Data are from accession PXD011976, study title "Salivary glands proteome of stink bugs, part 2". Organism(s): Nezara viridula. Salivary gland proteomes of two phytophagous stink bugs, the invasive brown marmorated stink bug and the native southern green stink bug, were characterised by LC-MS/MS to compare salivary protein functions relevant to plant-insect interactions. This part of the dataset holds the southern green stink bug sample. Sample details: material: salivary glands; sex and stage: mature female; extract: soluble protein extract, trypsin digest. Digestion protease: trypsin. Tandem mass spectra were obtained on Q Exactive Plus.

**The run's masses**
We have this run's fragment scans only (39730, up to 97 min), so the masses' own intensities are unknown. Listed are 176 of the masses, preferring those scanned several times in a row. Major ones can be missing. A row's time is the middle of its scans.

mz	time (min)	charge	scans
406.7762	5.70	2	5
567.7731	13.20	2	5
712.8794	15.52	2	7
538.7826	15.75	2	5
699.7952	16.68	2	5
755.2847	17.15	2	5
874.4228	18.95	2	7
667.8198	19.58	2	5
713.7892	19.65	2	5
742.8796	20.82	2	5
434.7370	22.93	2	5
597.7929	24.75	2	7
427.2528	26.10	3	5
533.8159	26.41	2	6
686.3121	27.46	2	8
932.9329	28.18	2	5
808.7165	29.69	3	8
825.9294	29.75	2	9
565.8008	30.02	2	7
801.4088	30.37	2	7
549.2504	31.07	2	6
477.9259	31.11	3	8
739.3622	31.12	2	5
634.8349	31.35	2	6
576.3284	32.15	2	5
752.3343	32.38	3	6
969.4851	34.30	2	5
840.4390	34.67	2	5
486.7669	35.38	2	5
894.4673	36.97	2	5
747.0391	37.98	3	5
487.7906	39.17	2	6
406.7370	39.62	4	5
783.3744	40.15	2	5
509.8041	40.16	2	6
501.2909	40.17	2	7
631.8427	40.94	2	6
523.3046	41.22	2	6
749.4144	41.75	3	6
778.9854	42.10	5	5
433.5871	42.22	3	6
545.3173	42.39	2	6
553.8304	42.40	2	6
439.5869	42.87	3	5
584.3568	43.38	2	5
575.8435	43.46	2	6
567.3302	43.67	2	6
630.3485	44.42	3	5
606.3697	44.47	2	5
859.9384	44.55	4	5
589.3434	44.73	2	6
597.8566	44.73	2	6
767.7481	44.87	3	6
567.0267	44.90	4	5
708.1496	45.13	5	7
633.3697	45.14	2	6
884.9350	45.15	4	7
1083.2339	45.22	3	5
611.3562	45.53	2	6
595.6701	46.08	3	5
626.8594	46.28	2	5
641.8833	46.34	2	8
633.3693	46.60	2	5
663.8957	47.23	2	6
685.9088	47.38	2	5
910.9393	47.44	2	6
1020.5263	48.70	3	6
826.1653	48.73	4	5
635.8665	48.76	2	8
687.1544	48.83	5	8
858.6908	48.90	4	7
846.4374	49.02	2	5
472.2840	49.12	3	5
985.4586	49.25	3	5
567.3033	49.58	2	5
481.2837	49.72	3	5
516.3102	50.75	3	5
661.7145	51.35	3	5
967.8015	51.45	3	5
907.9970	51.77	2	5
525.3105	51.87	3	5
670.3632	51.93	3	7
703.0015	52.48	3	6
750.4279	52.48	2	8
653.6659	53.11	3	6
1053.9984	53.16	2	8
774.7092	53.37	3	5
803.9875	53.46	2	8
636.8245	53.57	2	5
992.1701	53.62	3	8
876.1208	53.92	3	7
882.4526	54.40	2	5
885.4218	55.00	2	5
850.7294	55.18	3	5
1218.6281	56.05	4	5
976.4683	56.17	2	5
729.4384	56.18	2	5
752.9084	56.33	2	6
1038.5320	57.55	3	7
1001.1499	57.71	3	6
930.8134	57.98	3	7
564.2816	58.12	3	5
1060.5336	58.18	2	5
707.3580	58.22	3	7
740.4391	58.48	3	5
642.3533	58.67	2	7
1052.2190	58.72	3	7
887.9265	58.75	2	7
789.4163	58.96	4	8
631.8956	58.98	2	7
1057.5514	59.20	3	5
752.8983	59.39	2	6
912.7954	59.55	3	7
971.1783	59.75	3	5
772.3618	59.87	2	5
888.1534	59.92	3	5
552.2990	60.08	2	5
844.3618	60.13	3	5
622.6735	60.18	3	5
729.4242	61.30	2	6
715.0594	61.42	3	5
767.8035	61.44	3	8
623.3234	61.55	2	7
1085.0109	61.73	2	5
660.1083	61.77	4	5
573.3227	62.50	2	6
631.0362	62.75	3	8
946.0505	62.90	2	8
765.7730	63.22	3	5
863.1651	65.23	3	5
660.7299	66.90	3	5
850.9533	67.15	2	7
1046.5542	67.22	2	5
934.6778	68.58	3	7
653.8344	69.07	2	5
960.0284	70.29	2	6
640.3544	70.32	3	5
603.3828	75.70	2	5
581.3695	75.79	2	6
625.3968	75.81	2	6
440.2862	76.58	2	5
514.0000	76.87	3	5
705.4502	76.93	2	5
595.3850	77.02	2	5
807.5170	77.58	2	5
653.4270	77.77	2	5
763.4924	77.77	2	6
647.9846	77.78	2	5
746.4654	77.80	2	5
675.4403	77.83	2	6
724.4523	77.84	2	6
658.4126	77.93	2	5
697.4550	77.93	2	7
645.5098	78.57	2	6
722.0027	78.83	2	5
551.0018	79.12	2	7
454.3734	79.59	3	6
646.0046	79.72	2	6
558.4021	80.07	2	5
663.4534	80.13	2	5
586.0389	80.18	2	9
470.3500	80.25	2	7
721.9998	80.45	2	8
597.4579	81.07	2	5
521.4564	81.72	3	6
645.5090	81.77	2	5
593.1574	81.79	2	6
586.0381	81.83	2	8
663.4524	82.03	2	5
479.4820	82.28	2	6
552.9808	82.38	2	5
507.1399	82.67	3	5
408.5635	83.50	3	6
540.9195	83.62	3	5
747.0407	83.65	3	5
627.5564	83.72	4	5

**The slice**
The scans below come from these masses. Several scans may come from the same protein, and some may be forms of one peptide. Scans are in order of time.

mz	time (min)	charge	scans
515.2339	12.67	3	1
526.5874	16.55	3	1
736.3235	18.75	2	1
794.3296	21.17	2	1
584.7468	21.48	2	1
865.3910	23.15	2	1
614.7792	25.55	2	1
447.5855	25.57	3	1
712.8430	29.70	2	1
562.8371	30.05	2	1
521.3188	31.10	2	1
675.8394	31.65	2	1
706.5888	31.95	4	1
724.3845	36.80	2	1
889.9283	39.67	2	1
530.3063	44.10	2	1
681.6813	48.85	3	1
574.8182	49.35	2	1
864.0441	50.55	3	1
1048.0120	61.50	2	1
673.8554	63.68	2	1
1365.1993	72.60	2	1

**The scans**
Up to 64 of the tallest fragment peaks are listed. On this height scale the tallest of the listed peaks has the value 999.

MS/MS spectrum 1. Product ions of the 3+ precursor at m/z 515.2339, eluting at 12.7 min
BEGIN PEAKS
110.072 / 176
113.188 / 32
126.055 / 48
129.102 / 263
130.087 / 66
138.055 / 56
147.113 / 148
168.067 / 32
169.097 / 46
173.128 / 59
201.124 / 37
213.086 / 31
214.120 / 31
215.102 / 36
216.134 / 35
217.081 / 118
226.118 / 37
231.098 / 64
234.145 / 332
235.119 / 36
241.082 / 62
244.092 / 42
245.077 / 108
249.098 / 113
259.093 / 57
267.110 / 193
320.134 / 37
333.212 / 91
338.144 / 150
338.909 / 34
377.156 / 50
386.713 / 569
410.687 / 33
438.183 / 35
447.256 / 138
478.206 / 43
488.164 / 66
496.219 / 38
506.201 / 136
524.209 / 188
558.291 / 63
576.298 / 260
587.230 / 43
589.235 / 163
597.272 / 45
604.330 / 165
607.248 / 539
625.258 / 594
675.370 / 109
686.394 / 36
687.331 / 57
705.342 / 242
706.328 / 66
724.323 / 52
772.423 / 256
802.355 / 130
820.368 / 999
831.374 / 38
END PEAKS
Ion assignments: y1 (147.113) | y2 (234.145) | y3 (333.212) | y4 (447.256) | y5 (576.298) | y6 (705.342) | y7 (820.368) | y7++ (410.687) | b2 (267.110) | b3 (338.144) | b5 (524.209) | b6 (625.258) | b7 (724.323) | y1-H2O (129.102) | y1-NH3 (130.087) | y2-H2O (216.134) | y5-H2O (558.291) | y6-H2O (687.331) | y7-H2O (802.355) | b2-H2O (249.098) | b3-H2O (320.134) | b4-H2O (377.156) | b5-H2O (506.201) | b6-H2O (607.248) | int(TV-CO) (173.128) | int(TV) (201.124) | int(ET-H2O) (213.086) | int(NV) (214.120) | int(VD) (215.102) | int(DE-CO) (217.081) | int(ET) (231.098) | int(EE-H2O) (241.082) | int(EN) (244.092) | int(DE) (245.077) | int(EE) (259.093) | int(DEEN) (488.164) | imm(H) (110.072)
Interpretation: EHAGETVDEENVSK
Confidence: near certain, 99%
From: Peptidyl-prolyl cis-trans isomerase E (NEZAVI_LOCUS8332, A0A9P0MII6)

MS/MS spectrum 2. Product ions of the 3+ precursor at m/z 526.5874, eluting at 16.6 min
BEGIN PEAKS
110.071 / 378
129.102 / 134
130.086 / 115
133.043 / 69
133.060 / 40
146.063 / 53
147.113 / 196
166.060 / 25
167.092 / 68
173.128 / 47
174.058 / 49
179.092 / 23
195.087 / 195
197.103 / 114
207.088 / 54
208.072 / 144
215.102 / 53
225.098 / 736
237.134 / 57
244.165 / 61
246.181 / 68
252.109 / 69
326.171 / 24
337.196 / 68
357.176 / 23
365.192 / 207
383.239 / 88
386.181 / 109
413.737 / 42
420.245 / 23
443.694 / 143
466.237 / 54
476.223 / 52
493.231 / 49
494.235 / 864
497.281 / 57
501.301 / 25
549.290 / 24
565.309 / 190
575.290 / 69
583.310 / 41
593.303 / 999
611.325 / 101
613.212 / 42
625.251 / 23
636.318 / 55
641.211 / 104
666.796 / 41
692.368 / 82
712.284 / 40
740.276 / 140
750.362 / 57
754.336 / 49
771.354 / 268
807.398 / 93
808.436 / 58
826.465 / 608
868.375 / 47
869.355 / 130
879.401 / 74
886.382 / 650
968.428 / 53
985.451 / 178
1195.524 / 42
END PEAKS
Ion assignments: y1 (147.113) | y2 (246.181) | y3 (383.239) | y4 (497.281) | y5 (611.325) | y6 (771.354) | y6++ (386.181) | y7 (886.382) | y7++ (443.694) | y8 (985.451) | y8++ (493.231) | b2 (195.087) | b3 (252.109) | b4 (365.192) | b5 (494.235) | b6 (593.303) | b7 (692.368) | b8 (807.398) | b11 (1195.524) | b12++ (666.796) | y1-H2O (129.102) | y1-NH3 (130.086) | y6-NH3 (754.336) | y7-H2O (868.375) | y7-NH3 (869.355) | y8-NH3 (968.428) | b5-H2O (476.223) | b6-H2O (575.290) | a2 (167.092) | a4 (337.196) | a5 (466.237) | a6 (565.309) | int(VD) (215.102) | int(HV) (237.134) | int(GGLE) (357.176) | imm(H) (110.071) | imm(C(cam)) (133.043)
Interpretation: HGGLEVVDC[Carbamidomethyl]NNHVK
Confidence: near certain, 99%
From: Transferrin-like domain-containing protein (NEZAVI_LOCUS6021, A0A9P0MLJ6)

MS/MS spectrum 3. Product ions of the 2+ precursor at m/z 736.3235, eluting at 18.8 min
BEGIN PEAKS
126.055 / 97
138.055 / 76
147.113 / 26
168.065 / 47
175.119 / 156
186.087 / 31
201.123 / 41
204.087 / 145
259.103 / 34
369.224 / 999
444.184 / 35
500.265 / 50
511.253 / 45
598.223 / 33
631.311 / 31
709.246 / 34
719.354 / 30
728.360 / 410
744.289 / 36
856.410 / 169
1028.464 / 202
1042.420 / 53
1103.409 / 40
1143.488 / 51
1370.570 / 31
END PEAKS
Ion assignments: y1 (175.119) | y3 (369.224) | y4 (500.265) | y5 (631.311) | y6 (728.360) | y7 (856.410) | y9 (1028.464) | b4 (259.103) | b6 (444.184) | b9 (744.289) | b8-H2O (598.223) | int(GQ) (186.087)
Interpretation: SGGGGQGDQPMMPPR
Confidence: near certain, 99%
From: T-complex protein 1 subunit eta (NEZAVI_LOCUS1167, A0A9P0DZX5)

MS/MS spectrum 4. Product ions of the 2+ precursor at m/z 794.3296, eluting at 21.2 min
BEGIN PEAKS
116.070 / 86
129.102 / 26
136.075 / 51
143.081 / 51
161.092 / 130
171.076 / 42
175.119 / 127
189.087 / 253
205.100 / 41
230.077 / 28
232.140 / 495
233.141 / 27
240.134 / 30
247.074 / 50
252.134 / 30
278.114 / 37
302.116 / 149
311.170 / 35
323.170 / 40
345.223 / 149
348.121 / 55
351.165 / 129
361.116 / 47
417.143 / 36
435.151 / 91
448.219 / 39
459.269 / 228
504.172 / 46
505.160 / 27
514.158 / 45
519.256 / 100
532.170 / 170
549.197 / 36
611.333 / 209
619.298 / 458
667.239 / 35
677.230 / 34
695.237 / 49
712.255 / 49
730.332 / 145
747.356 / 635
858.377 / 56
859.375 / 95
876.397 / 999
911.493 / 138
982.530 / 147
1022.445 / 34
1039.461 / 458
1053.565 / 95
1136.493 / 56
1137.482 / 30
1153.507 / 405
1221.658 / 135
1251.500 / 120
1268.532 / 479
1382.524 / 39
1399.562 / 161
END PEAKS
Ion assignments: y1 (175.119) | y2 (232.140) | y3 (345.223) | y4 (459.269) | y5 (619.298) | y6 (747.356) | y7 (876.397) | y8 (1039.461) | y9 (1153.507) | y10 (1268.532) | y11 (1399.562) | b2 (189.087) | b4 (435.151) | b5 (549.197) | b6 (712.255) | y6-NH3 (730.332) | y7-NH3 (859.375) | y10-NH3 (1251.500) | b2-H2O (171.076) | b3-H2O (302.116) | b4-H2O (417.143) | b5-NH3 (532.170) | b6-NH3 (695.237) | a2 (161.092) | int(DN) (230.077) | int(MD) (247.074) | int(NY) (278.114) | int(TMD) (348.121) | int(MDN) (361.116) | imm(Y) (136.075) | y2 13C (233.141)
Interpretation: STMDNYEQC[Carbamidomethyl]NLGR
Confidence: near certain, 99%
From: Transferrin-like domain-containing protein (NEZAVI_LOCUS6021, A0A9P0MLJ6)
Apparently also in the isolation window: QPAAPAAAGTQPAAAAPK/2 at m/z 794.92, with y10 (911.493) | y11 (982.530) | y12 (1053.565) | y14 (1221.658)

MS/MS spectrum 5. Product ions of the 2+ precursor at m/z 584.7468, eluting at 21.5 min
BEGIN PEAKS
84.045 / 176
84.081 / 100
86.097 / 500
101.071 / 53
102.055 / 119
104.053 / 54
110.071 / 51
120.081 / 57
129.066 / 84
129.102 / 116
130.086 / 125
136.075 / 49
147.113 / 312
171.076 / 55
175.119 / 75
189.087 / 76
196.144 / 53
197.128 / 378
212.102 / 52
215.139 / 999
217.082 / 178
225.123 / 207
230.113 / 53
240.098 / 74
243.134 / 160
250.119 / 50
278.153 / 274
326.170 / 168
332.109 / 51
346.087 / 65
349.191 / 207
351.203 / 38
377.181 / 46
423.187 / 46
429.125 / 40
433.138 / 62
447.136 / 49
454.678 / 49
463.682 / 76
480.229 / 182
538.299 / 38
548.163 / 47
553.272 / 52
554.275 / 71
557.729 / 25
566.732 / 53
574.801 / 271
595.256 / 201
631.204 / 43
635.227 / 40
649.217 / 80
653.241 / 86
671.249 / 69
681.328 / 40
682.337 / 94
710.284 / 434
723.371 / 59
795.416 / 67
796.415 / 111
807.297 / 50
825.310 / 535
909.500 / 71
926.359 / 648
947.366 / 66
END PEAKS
Ion assignments: y1 (147.113) | y2 (278.153) | y3 (349.191) | y4 (480.229) | y5 (595.256) | y6 (710.284) | y7 (825.310) | y8 (926.359) | y8++ (463.682) | b2 (243.134) | y1-H2O (129.102) | y1-NH3 (130.086) | y7-H2O (807.297) | y8-H2O++ (454.678) | b2-H2O (225.123) | b3-H2O (326.170) | b6-H2O (671.249) | a1 (102.055) | a2 (215.139) | int(TD-CO) (189.087) | int(TD) (217.082) | int(TDD) (332.109) | int(DDD) (346.087) | int(DDMA) (433.138) | int(TDDD) (447.136) | imm(E-H2O) (84.045) | imm(K-NH3) (84.081) | imm(L/I) (86.097) | imm(M) (104.053)
Interpretation: ELTDDDMAMK
Confidence: near certain, 99%
From: Translation machinery-associated protein 7 homolog (NEZAVI_LOCUS10638, A0A9P0MQX2)

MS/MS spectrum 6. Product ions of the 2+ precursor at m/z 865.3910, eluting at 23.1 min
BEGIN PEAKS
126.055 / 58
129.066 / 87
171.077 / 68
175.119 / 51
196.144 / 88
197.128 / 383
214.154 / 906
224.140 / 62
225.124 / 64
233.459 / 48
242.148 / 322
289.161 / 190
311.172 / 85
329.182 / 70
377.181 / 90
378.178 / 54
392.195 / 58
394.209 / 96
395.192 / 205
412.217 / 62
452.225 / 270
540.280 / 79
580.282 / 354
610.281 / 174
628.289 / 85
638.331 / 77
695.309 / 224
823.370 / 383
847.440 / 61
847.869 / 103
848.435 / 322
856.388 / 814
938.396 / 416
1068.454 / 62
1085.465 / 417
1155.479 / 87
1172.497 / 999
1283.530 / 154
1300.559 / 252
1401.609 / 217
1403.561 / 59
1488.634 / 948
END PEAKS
Ion assignments: y1 (175.119) | y2 (289.161) | y3 (452.225) | y4 (580.282) | y5 (695.309) | y6 (823.370) | y7 (938.396) | y8 (1085.465) | y9 (1172.497) | y10 (1300.559) | y11 (1401.609) | y12 (1488.634) | b2 (242.148) | b3 (329.182) | y9-NH3 (1155.479) | y10-NH3 (1283.530) | b2-H2O (224.140) | b2-NH3 (225.124) | b3-H2O (311.172) | b4-H2O (412.217) | b5-H2O (540.280) | b6-NH3 (628.289) | a2 (214.154) | precursor-H2O++ (856.388)
Interpretation: QISTQSFDQDQYNR
Confidence: near certain, 99%
From: Transferrin-like domain-containing protein (NEZAVI_LOCUS6021, A0A9P0MLJ6)

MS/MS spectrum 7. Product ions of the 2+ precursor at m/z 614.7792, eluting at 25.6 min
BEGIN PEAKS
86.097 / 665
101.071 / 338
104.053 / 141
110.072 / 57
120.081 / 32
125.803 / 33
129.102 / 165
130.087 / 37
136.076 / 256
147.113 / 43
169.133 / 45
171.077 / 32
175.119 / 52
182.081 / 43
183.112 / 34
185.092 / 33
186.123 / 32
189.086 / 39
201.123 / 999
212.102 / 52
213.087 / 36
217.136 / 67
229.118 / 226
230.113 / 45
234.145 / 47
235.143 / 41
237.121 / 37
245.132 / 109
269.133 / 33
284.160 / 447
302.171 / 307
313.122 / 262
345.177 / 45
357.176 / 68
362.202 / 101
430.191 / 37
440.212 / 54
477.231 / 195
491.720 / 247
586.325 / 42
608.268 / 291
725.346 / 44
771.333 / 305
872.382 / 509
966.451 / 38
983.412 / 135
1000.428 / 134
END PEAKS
Ion assignments: y1 (147.113) | y2 (234.145) | y3 (362.202) | y4 (477.231) | y5 (608.268) | y6 (771.333) | y7 (872.382) | y8 (1000.428) | b2 (229.118) | b3 (357.176) | y1-H2O (129.102) | y1-NH3 (130.087) | y3-NH3 (345.177) | y8-NH3 (983.412) | y8-H2O++ (491.720) | b4-H2O (440.212) | a2 (201.123) | int(QT-H2O) (212.102) | int(QT) (230.113) | imm(L/I) (86.097) | imm(Q) (101.071) | imm(M) (104.053) | imm(Y) (136.076)
Interpretation: DLQTYMDQSK
Confidence: near certain, 99%
From: UDP-glucuronosyltransferase (NEZAVI_LOCUS899, A0A9P0DWW4)

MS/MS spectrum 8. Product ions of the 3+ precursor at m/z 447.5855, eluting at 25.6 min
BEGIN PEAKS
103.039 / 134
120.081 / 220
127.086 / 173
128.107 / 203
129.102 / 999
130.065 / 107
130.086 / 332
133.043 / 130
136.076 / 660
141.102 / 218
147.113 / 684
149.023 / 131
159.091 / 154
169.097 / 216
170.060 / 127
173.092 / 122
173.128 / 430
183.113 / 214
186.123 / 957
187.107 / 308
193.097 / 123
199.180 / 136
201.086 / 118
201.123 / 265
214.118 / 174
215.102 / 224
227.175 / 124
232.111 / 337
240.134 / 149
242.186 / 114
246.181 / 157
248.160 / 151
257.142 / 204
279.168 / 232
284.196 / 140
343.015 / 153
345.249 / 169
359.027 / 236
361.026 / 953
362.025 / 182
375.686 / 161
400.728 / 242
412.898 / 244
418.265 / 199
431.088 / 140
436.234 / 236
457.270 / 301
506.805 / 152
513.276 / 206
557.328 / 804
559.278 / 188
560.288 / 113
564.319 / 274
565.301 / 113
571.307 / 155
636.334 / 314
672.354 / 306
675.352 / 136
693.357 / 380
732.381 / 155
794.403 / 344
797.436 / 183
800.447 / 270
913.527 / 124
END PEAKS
Ion assignments: y1 (147.113) | y2 (246.181) | y3 (345.249) | y3++ (173.128) | y5 (557.328) | y5++ (279.168) | y6 (672.354) | y7 (800.447) | y7++ (400.728) | y8 (913.527) | y8++ (457.270) | y9++ (506.805) | y10++ (564.319) | b2 (214.118) | y1-H2O (129.102) | y1-NH3 (130.086) | a2 (186.123)
Interpretation: NVDVLKDPDVVK
Confidence: near certain, 99%
From: Exportin-1 (NEZAVI_LOCUS11886, A0A9P0HKQ3)

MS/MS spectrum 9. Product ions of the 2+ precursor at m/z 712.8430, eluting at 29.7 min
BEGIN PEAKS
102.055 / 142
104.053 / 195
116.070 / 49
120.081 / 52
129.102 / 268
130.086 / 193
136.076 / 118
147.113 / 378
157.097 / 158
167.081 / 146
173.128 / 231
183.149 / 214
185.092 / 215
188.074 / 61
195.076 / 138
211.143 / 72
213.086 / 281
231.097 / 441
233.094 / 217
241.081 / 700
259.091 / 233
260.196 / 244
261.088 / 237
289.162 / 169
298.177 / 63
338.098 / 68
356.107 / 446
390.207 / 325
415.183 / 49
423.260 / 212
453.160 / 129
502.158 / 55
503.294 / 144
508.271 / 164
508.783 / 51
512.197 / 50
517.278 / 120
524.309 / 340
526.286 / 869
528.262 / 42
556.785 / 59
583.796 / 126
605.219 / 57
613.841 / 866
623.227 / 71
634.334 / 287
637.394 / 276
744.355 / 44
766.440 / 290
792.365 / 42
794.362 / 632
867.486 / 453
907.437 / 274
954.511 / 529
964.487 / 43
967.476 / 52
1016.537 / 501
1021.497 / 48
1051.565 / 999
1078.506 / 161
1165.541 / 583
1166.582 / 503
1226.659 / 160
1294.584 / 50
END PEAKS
Ion assignments: y1 (147.113) | y2 (260.196) | y3 (423.260) | y4 (524.309) | y5 (637.394) | y6 (766.440) | y7 (867.486) | y8 (954.511) | y9 (1051.565) | y9++ (526.286) | y10 (1166.582) | y10++ (583.796) | b2 (259.091) | y1-H2O (129.102) | y1-NH3 (130.086) | y9-H2O++ (517.278) | b2-H2O (241.081) | b3-H2O (356.107) | b4-H2O (453.160) | a1 (102.055) | a2 (231.097) | int(PS-CO) (157.097) | int(PS-H2O) (167.081) | int(PS) (185.092) | int(DP) (213.086) | int(PSTE) (415.183) | int(PSTEI) (528.262) | imm(Y) (136.076)
Interpretation: EEDPSTEITYLK
Confidence: near certain, 99%
From: Transferrin-like domain-containing protein (NEZAVI_LOCUS6021, A0A9P0MLJ6)
Apparently also in the isolation window: MESGNLC[Carbamidomethyl]MITGGR/2 at m/z 713.32, with b2 (261.088) | y3 (289.162) | y4 (390.207) | y5 (503.294) | y6 (634.334) | y7 (794.362) | y9 (1021.497) | y10 (1078.506) | y11 (1165.541) | y12 (1294.584)

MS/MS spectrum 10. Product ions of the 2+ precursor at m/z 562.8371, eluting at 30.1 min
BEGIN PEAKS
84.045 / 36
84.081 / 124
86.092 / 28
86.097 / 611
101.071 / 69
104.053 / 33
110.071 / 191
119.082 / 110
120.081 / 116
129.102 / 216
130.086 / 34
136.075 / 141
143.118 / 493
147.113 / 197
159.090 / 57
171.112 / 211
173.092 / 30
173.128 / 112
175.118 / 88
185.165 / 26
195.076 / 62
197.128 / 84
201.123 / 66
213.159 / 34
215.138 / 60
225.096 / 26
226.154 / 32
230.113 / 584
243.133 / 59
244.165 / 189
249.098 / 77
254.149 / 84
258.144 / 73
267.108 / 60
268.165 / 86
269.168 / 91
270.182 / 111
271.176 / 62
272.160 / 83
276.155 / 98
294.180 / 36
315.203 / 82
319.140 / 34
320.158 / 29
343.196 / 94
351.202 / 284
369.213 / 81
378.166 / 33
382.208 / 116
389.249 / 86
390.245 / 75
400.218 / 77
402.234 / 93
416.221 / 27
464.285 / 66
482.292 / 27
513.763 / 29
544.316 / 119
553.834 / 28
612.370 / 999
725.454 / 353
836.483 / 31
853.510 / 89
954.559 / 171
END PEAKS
Ion assignments: y1 (147.113) | y2 (244.165) | y3 (315.203) | y4 (402.234) | y6 (612.370) | y7 (725.454) | y8 (853.510) | y9 (954.559) | b2 (171.112) | b3 (272.160) | b4 (400.218) | y1-H2O (129.102) | y1-NH3 (130.086) | y2-H2O (226.154) | y8-NH3 (836.483) | b3-H2O (254.149) | b4-H2O (382.208) | a2 (143.118) | precursor-H2O++ (553.834) | int(IS-CO) (173.128) | int(IT-H2O) (197.128) | int(IS) (201.123) | int(IT) (215.138) | int(TQ) (230.113) | int(ITQ) (343.196) | int(PISA) (369.213) | imm(Q-NH3) (84.045) | imm(K-NH3) (84.081) | imm(L/I) (86.097) | imm(Q) (101.071)
Interpretation: GITQIPISAPK
Confidence: near certain, 99%
From: UDP-glucuronosyltransferase (NEZAVI_LOCUS899, A0A9P0DWW4)

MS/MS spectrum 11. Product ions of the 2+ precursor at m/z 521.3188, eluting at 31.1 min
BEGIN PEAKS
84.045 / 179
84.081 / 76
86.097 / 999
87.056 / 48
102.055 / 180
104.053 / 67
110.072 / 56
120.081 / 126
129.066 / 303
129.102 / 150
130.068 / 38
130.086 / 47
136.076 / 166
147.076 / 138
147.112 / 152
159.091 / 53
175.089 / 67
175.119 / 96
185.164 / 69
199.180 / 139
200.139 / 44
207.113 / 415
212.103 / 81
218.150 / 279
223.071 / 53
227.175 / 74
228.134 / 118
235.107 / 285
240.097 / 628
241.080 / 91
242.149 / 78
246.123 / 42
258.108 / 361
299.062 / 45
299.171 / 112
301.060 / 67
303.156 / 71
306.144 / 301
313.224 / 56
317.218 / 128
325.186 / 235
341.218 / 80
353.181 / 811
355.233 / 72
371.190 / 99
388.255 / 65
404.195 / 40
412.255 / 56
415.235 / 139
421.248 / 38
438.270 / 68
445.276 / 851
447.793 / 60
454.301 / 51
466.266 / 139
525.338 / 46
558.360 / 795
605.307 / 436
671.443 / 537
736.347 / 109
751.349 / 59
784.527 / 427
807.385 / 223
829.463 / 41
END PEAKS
Ion assignments: y1 (147.112) | y2 (218.150) | y3 (317.218) | y4 (388.255) | y5 (445.276) | y6 (558.360) | y7 (671.443) | y8 (784.527) | b2 (258.108) | b3 (371.190) | y1-H2O (129.102) | y1-NH3 (130.086) | y2-H2O (200.139) | b2-H2O (240.097) | b2-NH3 (241.080) | b3-H2O (353.181) | b4-H2O (466.266) | a1 (102.055) | int(GA) (129.066) | int(LL-CO) (199.180) | int(LL) (227.175) | int(GAV) (228.134) | int(QL) (242.149) | int(GAVA) (299.171) | int(IGAV) (341.218) | int(QLL) (355.233) | imm(E-H2O) (84.045) | imm(K-NH3) (84.081) | imm(L/I) (86.097) | int(GA) 13C (130.068)
Interpretation: EQLLIGAVAK
Confidence: near certain, 99%
From: T-complex protein 1 subunit eta (NEZAVI_LOCUS1167, A0A9P0DZX5)

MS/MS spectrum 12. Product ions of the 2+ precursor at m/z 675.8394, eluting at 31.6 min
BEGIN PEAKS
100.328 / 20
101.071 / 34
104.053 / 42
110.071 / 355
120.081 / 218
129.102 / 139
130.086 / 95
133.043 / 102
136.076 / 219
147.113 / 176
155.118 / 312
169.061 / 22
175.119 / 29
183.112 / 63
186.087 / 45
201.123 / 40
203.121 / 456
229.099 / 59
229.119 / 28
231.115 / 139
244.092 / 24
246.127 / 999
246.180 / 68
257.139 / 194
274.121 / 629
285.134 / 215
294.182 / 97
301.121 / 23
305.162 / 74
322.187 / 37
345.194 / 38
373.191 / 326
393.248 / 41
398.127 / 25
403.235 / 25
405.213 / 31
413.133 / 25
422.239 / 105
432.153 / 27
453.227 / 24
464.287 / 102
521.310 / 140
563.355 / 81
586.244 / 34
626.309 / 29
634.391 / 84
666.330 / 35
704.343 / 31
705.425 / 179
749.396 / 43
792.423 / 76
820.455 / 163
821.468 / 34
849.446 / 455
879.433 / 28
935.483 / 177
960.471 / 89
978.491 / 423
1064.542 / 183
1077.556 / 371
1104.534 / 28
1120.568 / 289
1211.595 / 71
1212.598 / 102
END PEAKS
Ion assignments: y1 (147.113) | y2 (246.180) | y3 (393.248) | y4 (464.287) | y5 (563.355) | y8 (792.423) | y9 (849.446) | y10 (978.491) | y11 (1077.556) | b2 (274.121) | b3 (373.191) | y1-H2O (129.102) | y1-NH3 (130.086) | y10-H2O (960.471) | a1 (133.043) | a2 (246.127) | a3 (345.194) | int(VE-CO) (201.123) | int(VE) (229.119) | int(EGG) (244.092) | imm(F) (120.081)
Interpretation: C[Carbamidomethyl]LVEGGGDVAFVK
Confidence: near certain, 99%
From: Transferrin-like domain-containing protein (NEZAVI_LOCUS6021, A0A9P0MLJ6)

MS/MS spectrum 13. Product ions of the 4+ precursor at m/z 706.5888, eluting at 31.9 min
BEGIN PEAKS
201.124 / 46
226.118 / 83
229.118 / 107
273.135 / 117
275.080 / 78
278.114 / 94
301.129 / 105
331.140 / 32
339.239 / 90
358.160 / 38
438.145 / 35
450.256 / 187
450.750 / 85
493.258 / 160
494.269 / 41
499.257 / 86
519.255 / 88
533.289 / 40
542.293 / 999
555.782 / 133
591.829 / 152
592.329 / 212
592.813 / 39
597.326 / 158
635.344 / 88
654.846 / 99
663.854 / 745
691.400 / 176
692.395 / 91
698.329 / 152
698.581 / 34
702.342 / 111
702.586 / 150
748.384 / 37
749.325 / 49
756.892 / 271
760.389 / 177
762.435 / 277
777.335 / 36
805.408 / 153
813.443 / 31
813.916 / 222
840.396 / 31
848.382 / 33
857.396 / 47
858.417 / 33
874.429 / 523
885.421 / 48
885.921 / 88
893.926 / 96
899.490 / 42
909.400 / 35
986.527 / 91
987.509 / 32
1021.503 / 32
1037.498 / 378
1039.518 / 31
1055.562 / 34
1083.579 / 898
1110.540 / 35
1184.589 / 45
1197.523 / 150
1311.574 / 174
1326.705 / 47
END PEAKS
Ion assignments: y5 (493.258) | y6 (592.329) | y7 (691.400) | y8 (762.435) | y9 (899.490) | y9++ (450.256) | y10 (986.527) | y11 (1083.579) | y11++ (542.293) | y12++ (591.829) | y13++ (635.344) | y14 (1326.705) | y14++ (663.854) | y15++ (756.892) | y16++ (813.916) | y17++ (893.926) | b3 (339.239) | b5 (597.326) | b6 (760.389) | b7 (874.429) | b8 (1037.498) | b8++ (519.255) | b9 (1197.523) | b10 (1311.574) | b11++ (749.325) | b22+++ (840.396) | y2-NH3 (201.124) | y11-H2O++ (533.289) | y14-H2O++ (654.846) | y15-NH3++ (748.384) | y16-NH3++ (805.408) | y17-NH3++ (885.421) | b7-NH3 (857.396) | precursor-NH3++++ (702.342) | int(NW-CO) (273.135) | int(C[Carbamidomethyl]N) (275.080) | int(YN) (278.114) | int(NW) (301.129) | int(WGS) (331.140) | int(NYC[Carbamidomethyl]) (438.145) | y17-NH3++ 13C (885.921)
Interpretation: KPIEEYNYC[Carbamidomethyl]NWGSVPSHAVVTSSAK
Confidence: near certain, 99%
From: Transferrin-like domain-containing protein (NEZAVI_LOCUS6021, A0A9P0MLJ6)

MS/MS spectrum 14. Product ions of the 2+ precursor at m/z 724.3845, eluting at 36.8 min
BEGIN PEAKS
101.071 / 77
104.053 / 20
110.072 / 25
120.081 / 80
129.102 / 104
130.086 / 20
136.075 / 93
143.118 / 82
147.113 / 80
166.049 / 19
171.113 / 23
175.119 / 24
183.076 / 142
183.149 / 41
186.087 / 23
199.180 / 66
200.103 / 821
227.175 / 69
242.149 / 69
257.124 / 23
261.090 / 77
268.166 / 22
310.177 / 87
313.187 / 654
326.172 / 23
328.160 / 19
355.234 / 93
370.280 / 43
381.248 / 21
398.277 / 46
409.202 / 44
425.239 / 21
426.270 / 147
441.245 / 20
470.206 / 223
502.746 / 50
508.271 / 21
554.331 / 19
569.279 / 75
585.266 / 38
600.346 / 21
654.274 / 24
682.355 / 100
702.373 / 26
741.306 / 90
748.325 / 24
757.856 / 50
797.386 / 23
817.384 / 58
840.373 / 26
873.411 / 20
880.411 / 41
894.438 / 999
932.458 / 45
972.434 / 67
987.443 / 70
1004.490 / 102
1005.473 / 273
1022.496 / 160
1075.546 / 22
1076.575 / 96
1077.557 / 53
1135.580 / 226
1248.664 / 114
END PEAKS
Ion assignments: y1 (147.113) | y2 (310.177) | y3 (470.206) | y4 (569.279) | y5 (682.355) | y6 (797.386) | y7 (894.438) | y8 (1022.496) | y9 (1135.580) | y10 (1248.664) | b2 (200.103) | b3 (313.187) | b4 (426.270) | b5 (554.331) | y1-H2O (129.102) | y1-NH3 (130.086) | y8-H2O (1004.490) | y8-NH3 (1005.473) | y8-H2O++ (502.746) | b2-NH3 (183.076) | a4 (398.277) | int(LL-CO) (199.180) | int(LL) (227.175) | int(QL) (242.149) | int(PDL) (326.172) | int(QLL) (355.234) | int(PDLV) (425.239) | int(PDLVC[Carbamidomethyl]) (585.266) | imm(Q) (101.071) | imm(Y) (136.075)
Interpretation: AQLLQPDLVC[Carbamidomethyl]YK
Confidence: near certain, 99%
From: Transferrin-like domain-containing protein (NEZAVI_LOCUS6021, A0A9P0MLJ6)
Apparently also in the isolation window: GIC[Carbamidomethyl]FHTQQPLFVSGGDDYK/3 at m/z 723.67, with b2 (171.113) | y6 (654.274) | y7 (741.306) | y8 (840.373) | b8 (972.434) | y9 (987.443)

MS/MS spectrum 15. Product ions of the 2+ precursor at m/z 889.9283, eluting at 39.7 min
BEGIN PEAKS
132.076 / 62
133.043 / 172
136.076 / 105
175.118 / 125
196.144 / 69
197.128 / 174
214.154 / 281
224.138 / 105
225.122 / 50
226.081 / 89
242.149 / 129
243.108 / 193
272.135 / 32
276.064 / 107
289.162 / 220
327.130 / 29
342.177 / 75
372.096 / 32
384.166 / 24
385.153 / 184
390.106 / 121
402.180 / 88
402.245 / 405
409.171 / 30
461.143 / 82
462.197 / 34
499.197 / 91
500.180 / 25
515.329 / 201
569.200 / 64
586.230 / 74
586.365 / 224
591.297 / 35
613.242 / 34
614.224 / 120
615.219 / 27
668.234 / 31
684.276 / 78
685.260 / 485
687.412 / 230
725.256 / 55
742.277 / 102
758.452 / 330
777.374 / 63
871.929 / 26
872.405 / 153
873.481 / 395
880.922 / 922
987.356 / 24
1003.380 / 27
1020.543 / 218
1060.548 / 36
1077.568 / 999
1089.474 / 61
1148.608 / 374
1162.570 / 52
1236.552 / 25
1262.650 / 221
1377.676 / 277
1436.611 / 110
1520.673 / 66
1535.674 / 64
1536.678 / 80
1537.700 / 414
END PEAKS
Ion assignments: y1 (175.118) | y2 (289.162) | y3 (402.245) | y4 (515.329) | y5 (586.365) | y6 (687.412) | y7 (758.452) | y8 (873.481) | y9 (1020.543) | y10 (1077.568) | y11 (1148.608) | y12 (1262.650) | y13 (1377.676) | y14 (1537.700) | b2 (242.149) | b3 (402.180) | y2-NH3 (272.135) | y10-NH3 (1060.548) | y14-NH3 (1520.673) | b2-H2O (224.138) | b2-NH3 (225.122) | b3-H2O (384.166) | b3-NH3 (385.153) | b4-H2O (499.197) | b4-NH3 (500.180) | b5-H2O (613.242) | b5-NH3 (614.224) | b6-H2O (684.276) | b6-NH3 (685.260) | b7-NH3 (742.277) | b9-H2O (1003.380) | a2 (214.154) | precursor-H2O++ (880.922) | int(NAG) (243.108) | int(C[Carbamidomethyl]D) (276.064) | int(C[Carbamidomethyl]DN) (390.106) | int(C[Carbamidomethyl]DNA) (461.143) | imm(C(cam)) (133.043)
Interpretation: QLC[Carbamidomethyl]DNAGFDATAILNR
Confidence: near certain, 99%
From: T-complex protein 1 subunit eta (NEZAVI_LOCUS1167, A0A9P0DZX5)

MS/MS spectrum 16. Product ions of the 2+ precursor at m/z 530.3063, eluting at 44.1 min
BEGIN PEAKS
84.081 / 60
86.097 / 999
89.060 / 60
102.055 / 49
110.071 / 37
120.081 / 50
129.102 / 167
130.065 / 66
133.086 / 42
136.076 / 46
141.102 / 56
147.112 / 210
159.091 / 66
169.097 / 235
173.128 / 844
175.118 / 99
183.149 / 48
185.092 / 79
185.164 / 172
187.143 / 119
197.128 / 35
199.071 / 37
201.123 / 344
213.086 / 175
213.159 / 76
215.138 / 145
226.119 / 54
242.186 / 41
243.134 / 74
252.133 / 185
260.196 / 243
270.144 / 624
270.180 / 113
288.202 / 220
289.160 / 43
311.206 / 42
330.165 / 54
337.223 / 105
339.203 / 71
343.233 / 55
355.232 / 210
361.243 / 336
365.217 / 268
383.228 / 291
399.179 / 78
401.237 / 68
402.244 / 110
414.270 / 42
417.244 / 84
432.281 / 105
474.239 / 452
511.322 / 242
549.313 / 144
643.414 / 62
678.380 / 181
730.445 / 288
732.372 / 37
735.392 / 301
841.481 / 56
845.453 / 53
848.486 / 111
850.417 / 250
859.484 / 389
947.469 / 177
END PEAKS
Ion assignments: y1 (175.118) | y2 (288.202) | y3 (417.244) | y5 (643.414) | y6 (730.445) | y7 (859.484) | b2 (201.123) | b3 (330.165) | y7-H2O (841.481) | a2 (173.128) | imm(L/I) (86.097) | imm(E) (102.055)
Interpretation: SLESILEIR
Confidence: near certain, 99%
From: Transferrin-like domain-containing protein (NEZAVI_LOCUS6021, A0A9P0MLJ6)
Apparently also in the isolation window: IPDWFLNR/2 at m/z 530.78, with y2 (289.160) | y3 (402.244) | y4 (549.313) | y5 (735.392) | y6 (850.417) | y7 (947.469)

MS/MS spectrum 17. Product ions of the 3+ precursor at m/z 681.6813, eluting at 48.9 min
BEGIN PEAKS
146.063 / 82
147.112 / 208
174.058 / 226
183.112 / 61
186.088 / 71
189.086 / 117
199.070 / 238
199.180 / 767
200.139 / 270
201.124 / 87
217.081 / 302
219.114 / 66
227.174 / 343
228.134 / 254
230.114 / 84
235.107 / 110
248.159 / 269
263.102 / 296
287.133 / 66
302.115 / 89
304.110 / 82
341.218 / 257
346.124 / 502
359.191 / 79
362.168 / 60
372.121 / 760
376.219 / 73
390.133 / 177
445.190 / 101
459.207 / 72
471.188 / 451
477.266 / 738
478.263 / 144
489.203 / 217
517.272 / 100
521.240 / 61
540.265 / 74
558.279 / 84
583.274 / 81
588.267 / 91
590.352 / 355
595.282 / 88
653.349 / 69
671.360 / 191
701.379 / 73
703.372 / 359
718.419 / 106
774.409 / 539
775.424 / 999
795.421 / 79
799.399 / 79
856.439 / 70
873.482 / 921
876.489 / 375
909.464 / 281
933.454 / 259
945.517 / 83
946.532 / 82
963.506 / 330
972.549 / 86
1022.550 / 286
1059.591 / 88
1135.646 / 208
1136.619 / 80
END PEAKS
Ion assignments: y1 (147.112) | y2 (248.159) | y3 (376.219) | y4 (477.266) | y5 (590.352) | y6 (718.419) | y7 (775.424) | y8 (876.489) | y9 (963.506) | b2 (227.174) | b6 (671.360) | b8 (933.454) | y3-NH3 (359.191) | y6-NH3 (701.379) | b6-H2O (653.349) | a2 (199.180) | int(TGQ) (287.133) | int(SEE) (346.124) | int(VFD) (362.168) | int(SEEV) (445.190) | int(LSEE) (459.207)
Interpretation: LLSEEVFDFSTGQLTQTK
Confidence: near certain, 99%
From: Exportin-1 (NEZAVI_LOCUS11886, A0A9P0HKQ3)

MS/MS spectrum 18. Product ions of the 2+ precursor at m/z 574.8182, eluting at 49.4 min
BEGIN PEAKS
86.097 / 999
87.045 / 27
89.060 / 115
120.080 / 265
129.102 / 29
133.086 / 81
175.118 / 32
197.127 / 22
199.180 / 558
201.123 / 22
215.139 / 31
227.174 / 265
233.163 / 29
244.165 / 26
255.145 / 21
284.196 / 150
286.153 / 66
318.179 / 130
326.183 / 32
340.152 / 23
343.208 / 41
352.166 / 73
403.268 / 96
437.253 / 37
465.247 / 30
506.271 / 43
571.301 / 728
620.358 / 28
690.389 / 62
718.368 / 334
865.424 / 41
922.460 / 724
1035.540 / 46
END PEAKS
Ion assignments: y1 (175.118) | y3 (343.208) | y5 (571.301) | y5++ (286.153) | y6 (718.368) | y8 (922.460) | y9 (1035.540) | b2 (227.174) | b3 (284.196) | y3-NH3 (326.183) | a2 (199.180) | int(LGF) (318.179) | int(GFF) (352.166) | int(LGFF) (465.247) | imm(L/I) (86.097) | imm(F) (120.080)
Interpretation: ILGFFPMPAR
Confidence: near certain, 99%
From: UDP-glucuronosyltransferase (NEZAVI_LOCUS899, A0A9P0DWW4)

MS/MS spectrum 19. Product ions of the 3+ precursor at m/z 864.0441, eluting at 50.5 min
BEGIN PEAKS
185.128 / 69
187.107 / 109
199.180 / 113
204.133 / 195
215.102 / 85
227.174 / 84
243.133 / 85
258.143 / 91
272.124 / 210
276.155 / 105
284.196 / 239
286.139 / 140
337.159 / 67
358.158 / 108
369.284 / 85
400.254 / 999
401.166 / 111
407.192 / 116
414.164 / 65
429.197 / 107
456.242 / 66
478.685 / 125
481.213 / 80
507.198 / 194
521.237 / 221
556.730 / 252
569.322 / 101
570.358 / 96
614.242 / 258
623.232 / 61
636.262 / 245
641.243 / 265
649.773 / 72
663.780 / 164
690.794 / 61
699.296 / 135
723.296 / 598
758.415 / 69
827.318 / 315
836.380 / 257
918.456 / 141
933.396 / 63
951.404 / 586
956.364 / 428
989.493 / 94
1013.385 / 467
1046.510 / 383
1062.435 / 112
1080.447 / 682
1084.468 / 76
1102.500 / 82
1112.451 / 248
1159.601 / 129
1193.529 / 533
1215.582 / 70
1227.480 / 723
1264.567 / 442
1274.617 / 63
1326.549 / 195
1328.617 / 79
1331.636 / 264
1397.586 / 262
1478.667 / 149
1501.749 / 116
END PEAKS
Ion assignments: y2 (276.155) | y3 (407.192) | y4 (521.237) | y5 (636.262) | y6 (723.296) | y7 (836.380) | y8 (951.404) | y9 (1080.447) | y10 (1193.529) | y11 (1264.567) | y13 (1478.667) | b3 (337.159) | b5 (481.213) | b6 (641.243) | b7 (827.318) | b7++ (414.164) | b8 (956.364) | b8++ (478.685) | b9 (1013.385) | b9++ (507.198) | b10 (1112.451) | b10++ (556.730) | b11 (1227.480) | b11++ (614.242) | b12 (1326.549) | b12++ (663.780) | b13 (1397.586) | b13++ (699.296) | y2-H2O (258.143) | y8-H2O (933.396) | y9-H2O (1062.435) | b6-H2O (623.232) | int(AL) (185.128) | int(VD-CO) (187.107) | int(VD) (215.102) | int(LE) (243.133) | int(GVD) (272.124) | int(EGV) (286.139) | int(LED) (358.158) | int(EGVD) (401.166) | int(ALED) (429.197)
Interpretation: HAQGSC[Carbamidomethyl]WEGVDVALEDISDNMEK
Confidence: near certain, 99%
From: T-complex protein 1 subunit eta (NEZAVI_LOCUS1167, A0A9P0DZX5)
Apparently also in the isolation window: ILGLGDLGAC[Carbamidomethyl]GMGIPVGK/2 at m/z 864.46, with y2 (204.133) | b2 (227.174) | b3 (284.196) | y4 (400.254) | y6 (570.358) | y8 (758.415) | y9 (918.456) | y10 (989.493) | y11 (1046.510) | b13 (1215.582) | y13 (1274.617) | y14 (1331.636) | y16 (1501.749)

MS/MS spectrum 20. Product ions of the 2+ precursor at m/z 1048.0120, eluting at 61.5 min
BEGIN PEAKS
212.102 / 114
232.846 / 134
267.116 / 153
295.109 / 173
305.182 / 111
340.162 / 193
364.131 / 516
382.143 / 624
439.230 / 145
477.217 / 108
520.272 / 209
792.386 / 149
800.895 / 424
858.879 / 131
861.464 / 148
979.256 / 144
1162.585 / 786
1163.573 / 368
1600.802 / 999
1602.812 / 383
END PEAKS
Ion assignments: y3 (305.182) | y5 (520.272) | y8 (861.464) | y10 (1162.585) | y14 (1600.802) | y14++ (800.895) | b2 (295.109) | b3 (382.143) | y14-NH3++ (792.386) | b3-H2O (364.131) | b4-H2O (477.217) | a2 (267.116) | int(PN) (212.102) | int(PNQ) (340.162) | int(PNQV) (439.230)
Interpretation: YMSLPNQVWDDIISQASK
Confidence: very likely, 90%
From: Exportin-1 (NEZAVI_LOCUS11886, A0A9P0HKQ3)

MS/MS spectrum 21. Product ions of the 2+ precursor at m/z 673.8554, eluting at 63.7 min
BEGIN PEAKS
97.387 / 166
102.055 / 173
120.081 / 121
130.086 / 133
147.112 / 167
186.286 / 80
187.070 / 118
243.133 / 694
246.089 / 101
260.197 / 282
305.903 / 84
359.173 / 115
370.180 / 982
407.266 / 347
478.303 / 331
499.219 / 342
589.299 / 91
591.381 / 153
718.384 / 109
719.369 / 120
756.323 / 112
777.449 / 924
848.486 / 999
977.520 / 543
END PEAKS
Ion assignments: y1 (147.112) | y2 (260.197) | y3 (407.266) | y4 (478.303) | y5 (591.381) | y7 (777.449) | y8 (848.486) | y9 (977.520) | b3 (370.180) | b4 (499.219) | b7 (756.323) | y1-NH3 (130.086) | int(GE) (187.070) | int(LE) (243.133) | imm(E) (102.055) | imm(F) (120.081)
Interpretation: C[Pyro-carbamidomethyl]LLEAGEIAFLK
Confidence: likely, 70%
Could also be: another sequence or form [long shot, 30%]
From: Transferrin-like domain-containing protein (NEZAVI_LOCUS6021, A0A9P0MLJ6), if the peptide is right

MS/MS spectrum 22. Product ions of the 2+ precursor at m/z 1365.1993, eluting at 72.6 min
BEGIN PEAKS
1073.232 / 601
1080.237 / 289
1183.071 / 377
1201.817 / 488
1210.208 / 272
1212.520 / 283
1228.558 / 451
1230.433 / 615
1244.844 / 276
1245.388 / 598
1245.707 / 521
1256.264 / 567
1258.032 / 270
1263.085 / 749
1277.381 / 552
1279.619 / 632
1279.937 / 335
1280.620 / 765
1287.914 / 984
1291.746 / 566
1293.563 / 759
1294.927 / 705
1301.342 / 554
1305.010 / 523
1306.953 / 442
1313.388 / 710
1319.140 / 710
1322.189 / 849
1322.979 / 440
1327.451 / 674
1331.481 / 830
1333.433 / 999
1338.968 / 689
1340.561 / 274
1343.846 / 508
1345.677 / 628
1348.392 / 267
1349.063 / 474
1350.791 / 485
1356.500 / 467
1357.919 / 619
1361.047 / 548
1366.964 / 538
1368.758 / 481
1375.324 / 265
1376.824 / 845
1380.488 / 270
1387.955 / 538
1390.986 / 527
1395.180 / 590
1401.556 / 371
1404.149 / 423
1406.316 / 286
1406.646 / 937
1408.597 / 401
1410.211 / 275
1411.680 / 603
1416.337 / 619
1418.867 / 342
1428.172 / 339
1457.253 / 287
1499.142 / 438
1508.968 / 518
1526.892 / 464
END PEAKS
Ion assignments: no assignments
Interpretation: not identified

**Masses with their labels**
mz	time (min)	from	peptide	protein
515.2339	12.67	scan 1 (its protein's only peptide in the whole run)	EHAGETVDEENVSK	Peptidyl-prolyl cis-trans isomerase E (A0A9P0MII6) (rests on one peptide)
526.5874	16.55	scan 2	HGGLEVVDC[Carbamidomethyl]NNHVK	Transferrin-like domain-containing protein (A0A9P0MLJ6)
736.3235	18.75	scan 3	SGGGGQGDQPMMPPR	T-complex protein 1 subunit eta (A0A9P0DZX5)
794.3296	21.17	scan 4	STMDNYEQC[Carbamidomethyl]NLGR	Transferrin-like domain-containing protein (A0A9P0MLJ6)
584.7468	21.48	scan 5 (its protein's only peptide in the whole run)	ELTDDDMAMK	Translation machinery-associated protein 7 homolog (A0A9P0MQX2) (rests on one peptide)
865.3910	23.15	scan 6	QISTQSFDQDQYNR	Transferrin-like domain-containing protein (A0A9P0MLJ6)
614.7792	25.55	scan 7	DLQTYMDQSK	UDP-glucuronosyltransferase (A0A9P0DWW4)
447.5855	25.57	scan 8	NVDVLKDPDVVK	Exportin-1 (A0A9P0HKQ3)
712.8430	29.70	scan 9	EEDPSTEITYLK	Transferrin-like domain-containing protein (A0A9P0MLJ6)
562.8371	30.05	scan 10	GITQIPISAPK	UDP-glucuronosyltransferase (A0A9P0DWW4)
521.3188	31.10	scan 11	EQLLIGAVAK	T-complex protein 1 subunit eta (A0A9P0DZX5)
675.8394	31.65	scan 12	C[Carbamidomethyl]LVEGGGDVAFVK	Transferrin-like domain-containing protein (A0A9P0MLJ6)
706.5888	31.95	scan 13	KPIEEYNYC[Carbamidomethyl]NWGSVPSHAVVTSSAK	Transferrin-like domain-containing protein (A0A9P0MLJ6)
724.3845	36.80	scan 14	AQLLQPDLVC[Carbamidomethyl]YK	Transferrin-like domain-containing protein (A0A9P0MLJ6)
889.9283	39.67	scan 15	QLC[Carbamidomethyl]DNAGFDATAILNR	T-complex protein 1 subunit eta (A0A9P0DZX5)
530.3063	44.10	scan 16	SLESILEIR	Transferrin-like domain-containing protein (A0A9P0MLJ6)
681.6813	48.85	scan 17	LLSEEVFDFSTGQLTQTK	Exportin-1 (A0A9P0HKQ3)
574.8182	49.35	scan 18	ILGFFPMPAR	UDP-glucuronosyltransferase (A0A9P0DWW4)
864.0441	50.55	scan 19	HAQGSC[Carbamidomethyl]WEGVDVALEDISDNMEK	T-complex protein 1 subunit eta (A0A9P0DZX5)
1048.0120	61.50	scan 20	YMSLPNQVWDDIISQASK	Exportin-1 (A0A9P0HKQ3)
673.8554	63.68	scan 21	C[Pyro-carbamidomethyl]LLEAGEIAFLK (uncertain)	Transferrin-like domain-containing protein (A0A9P0MLJ6), if the peptide is right
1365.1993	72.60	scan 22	no label	-

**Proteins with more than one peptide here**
- Scans 2, 4, 6, 9, 12, 13, 14 and 16: 8 peptides of Transferrin-like domain-containing protein (NEZAVI_LOCUS6021, A0A9P0MLJ6). These scans cover residues 170-183, 283-307, 335-348, 431-439, 468-479, 537-548, 642-654 and 689-701 of its 818 residues. Scan 21 may belong here too.
- Scans 3, 11, 15 and 19: 4 peptides of T-complex protein 1 subunit eta (NEZAVI_LOCUS1167, A0A9P0DZX5). These scans cover residues 430-439, 447-462, 467-489 and 524-538 of its 542 residues.
- Scans 7, 10 and 18: 3 peptides of UDP-glucuronosyltransferase (NEZAVI_LOCUS899, A0A9P0DWW4). These scans cover residues 23-32, 66-76 and 278-287 of its 523 residues.
- Scans 8, 17 and 20: 3 peptides of Exportin-1 (NEZAVI_LOCUS11886, A0A9P0HKQ3). These scans cover residues 168-185 and 650-679 of its 801 residues.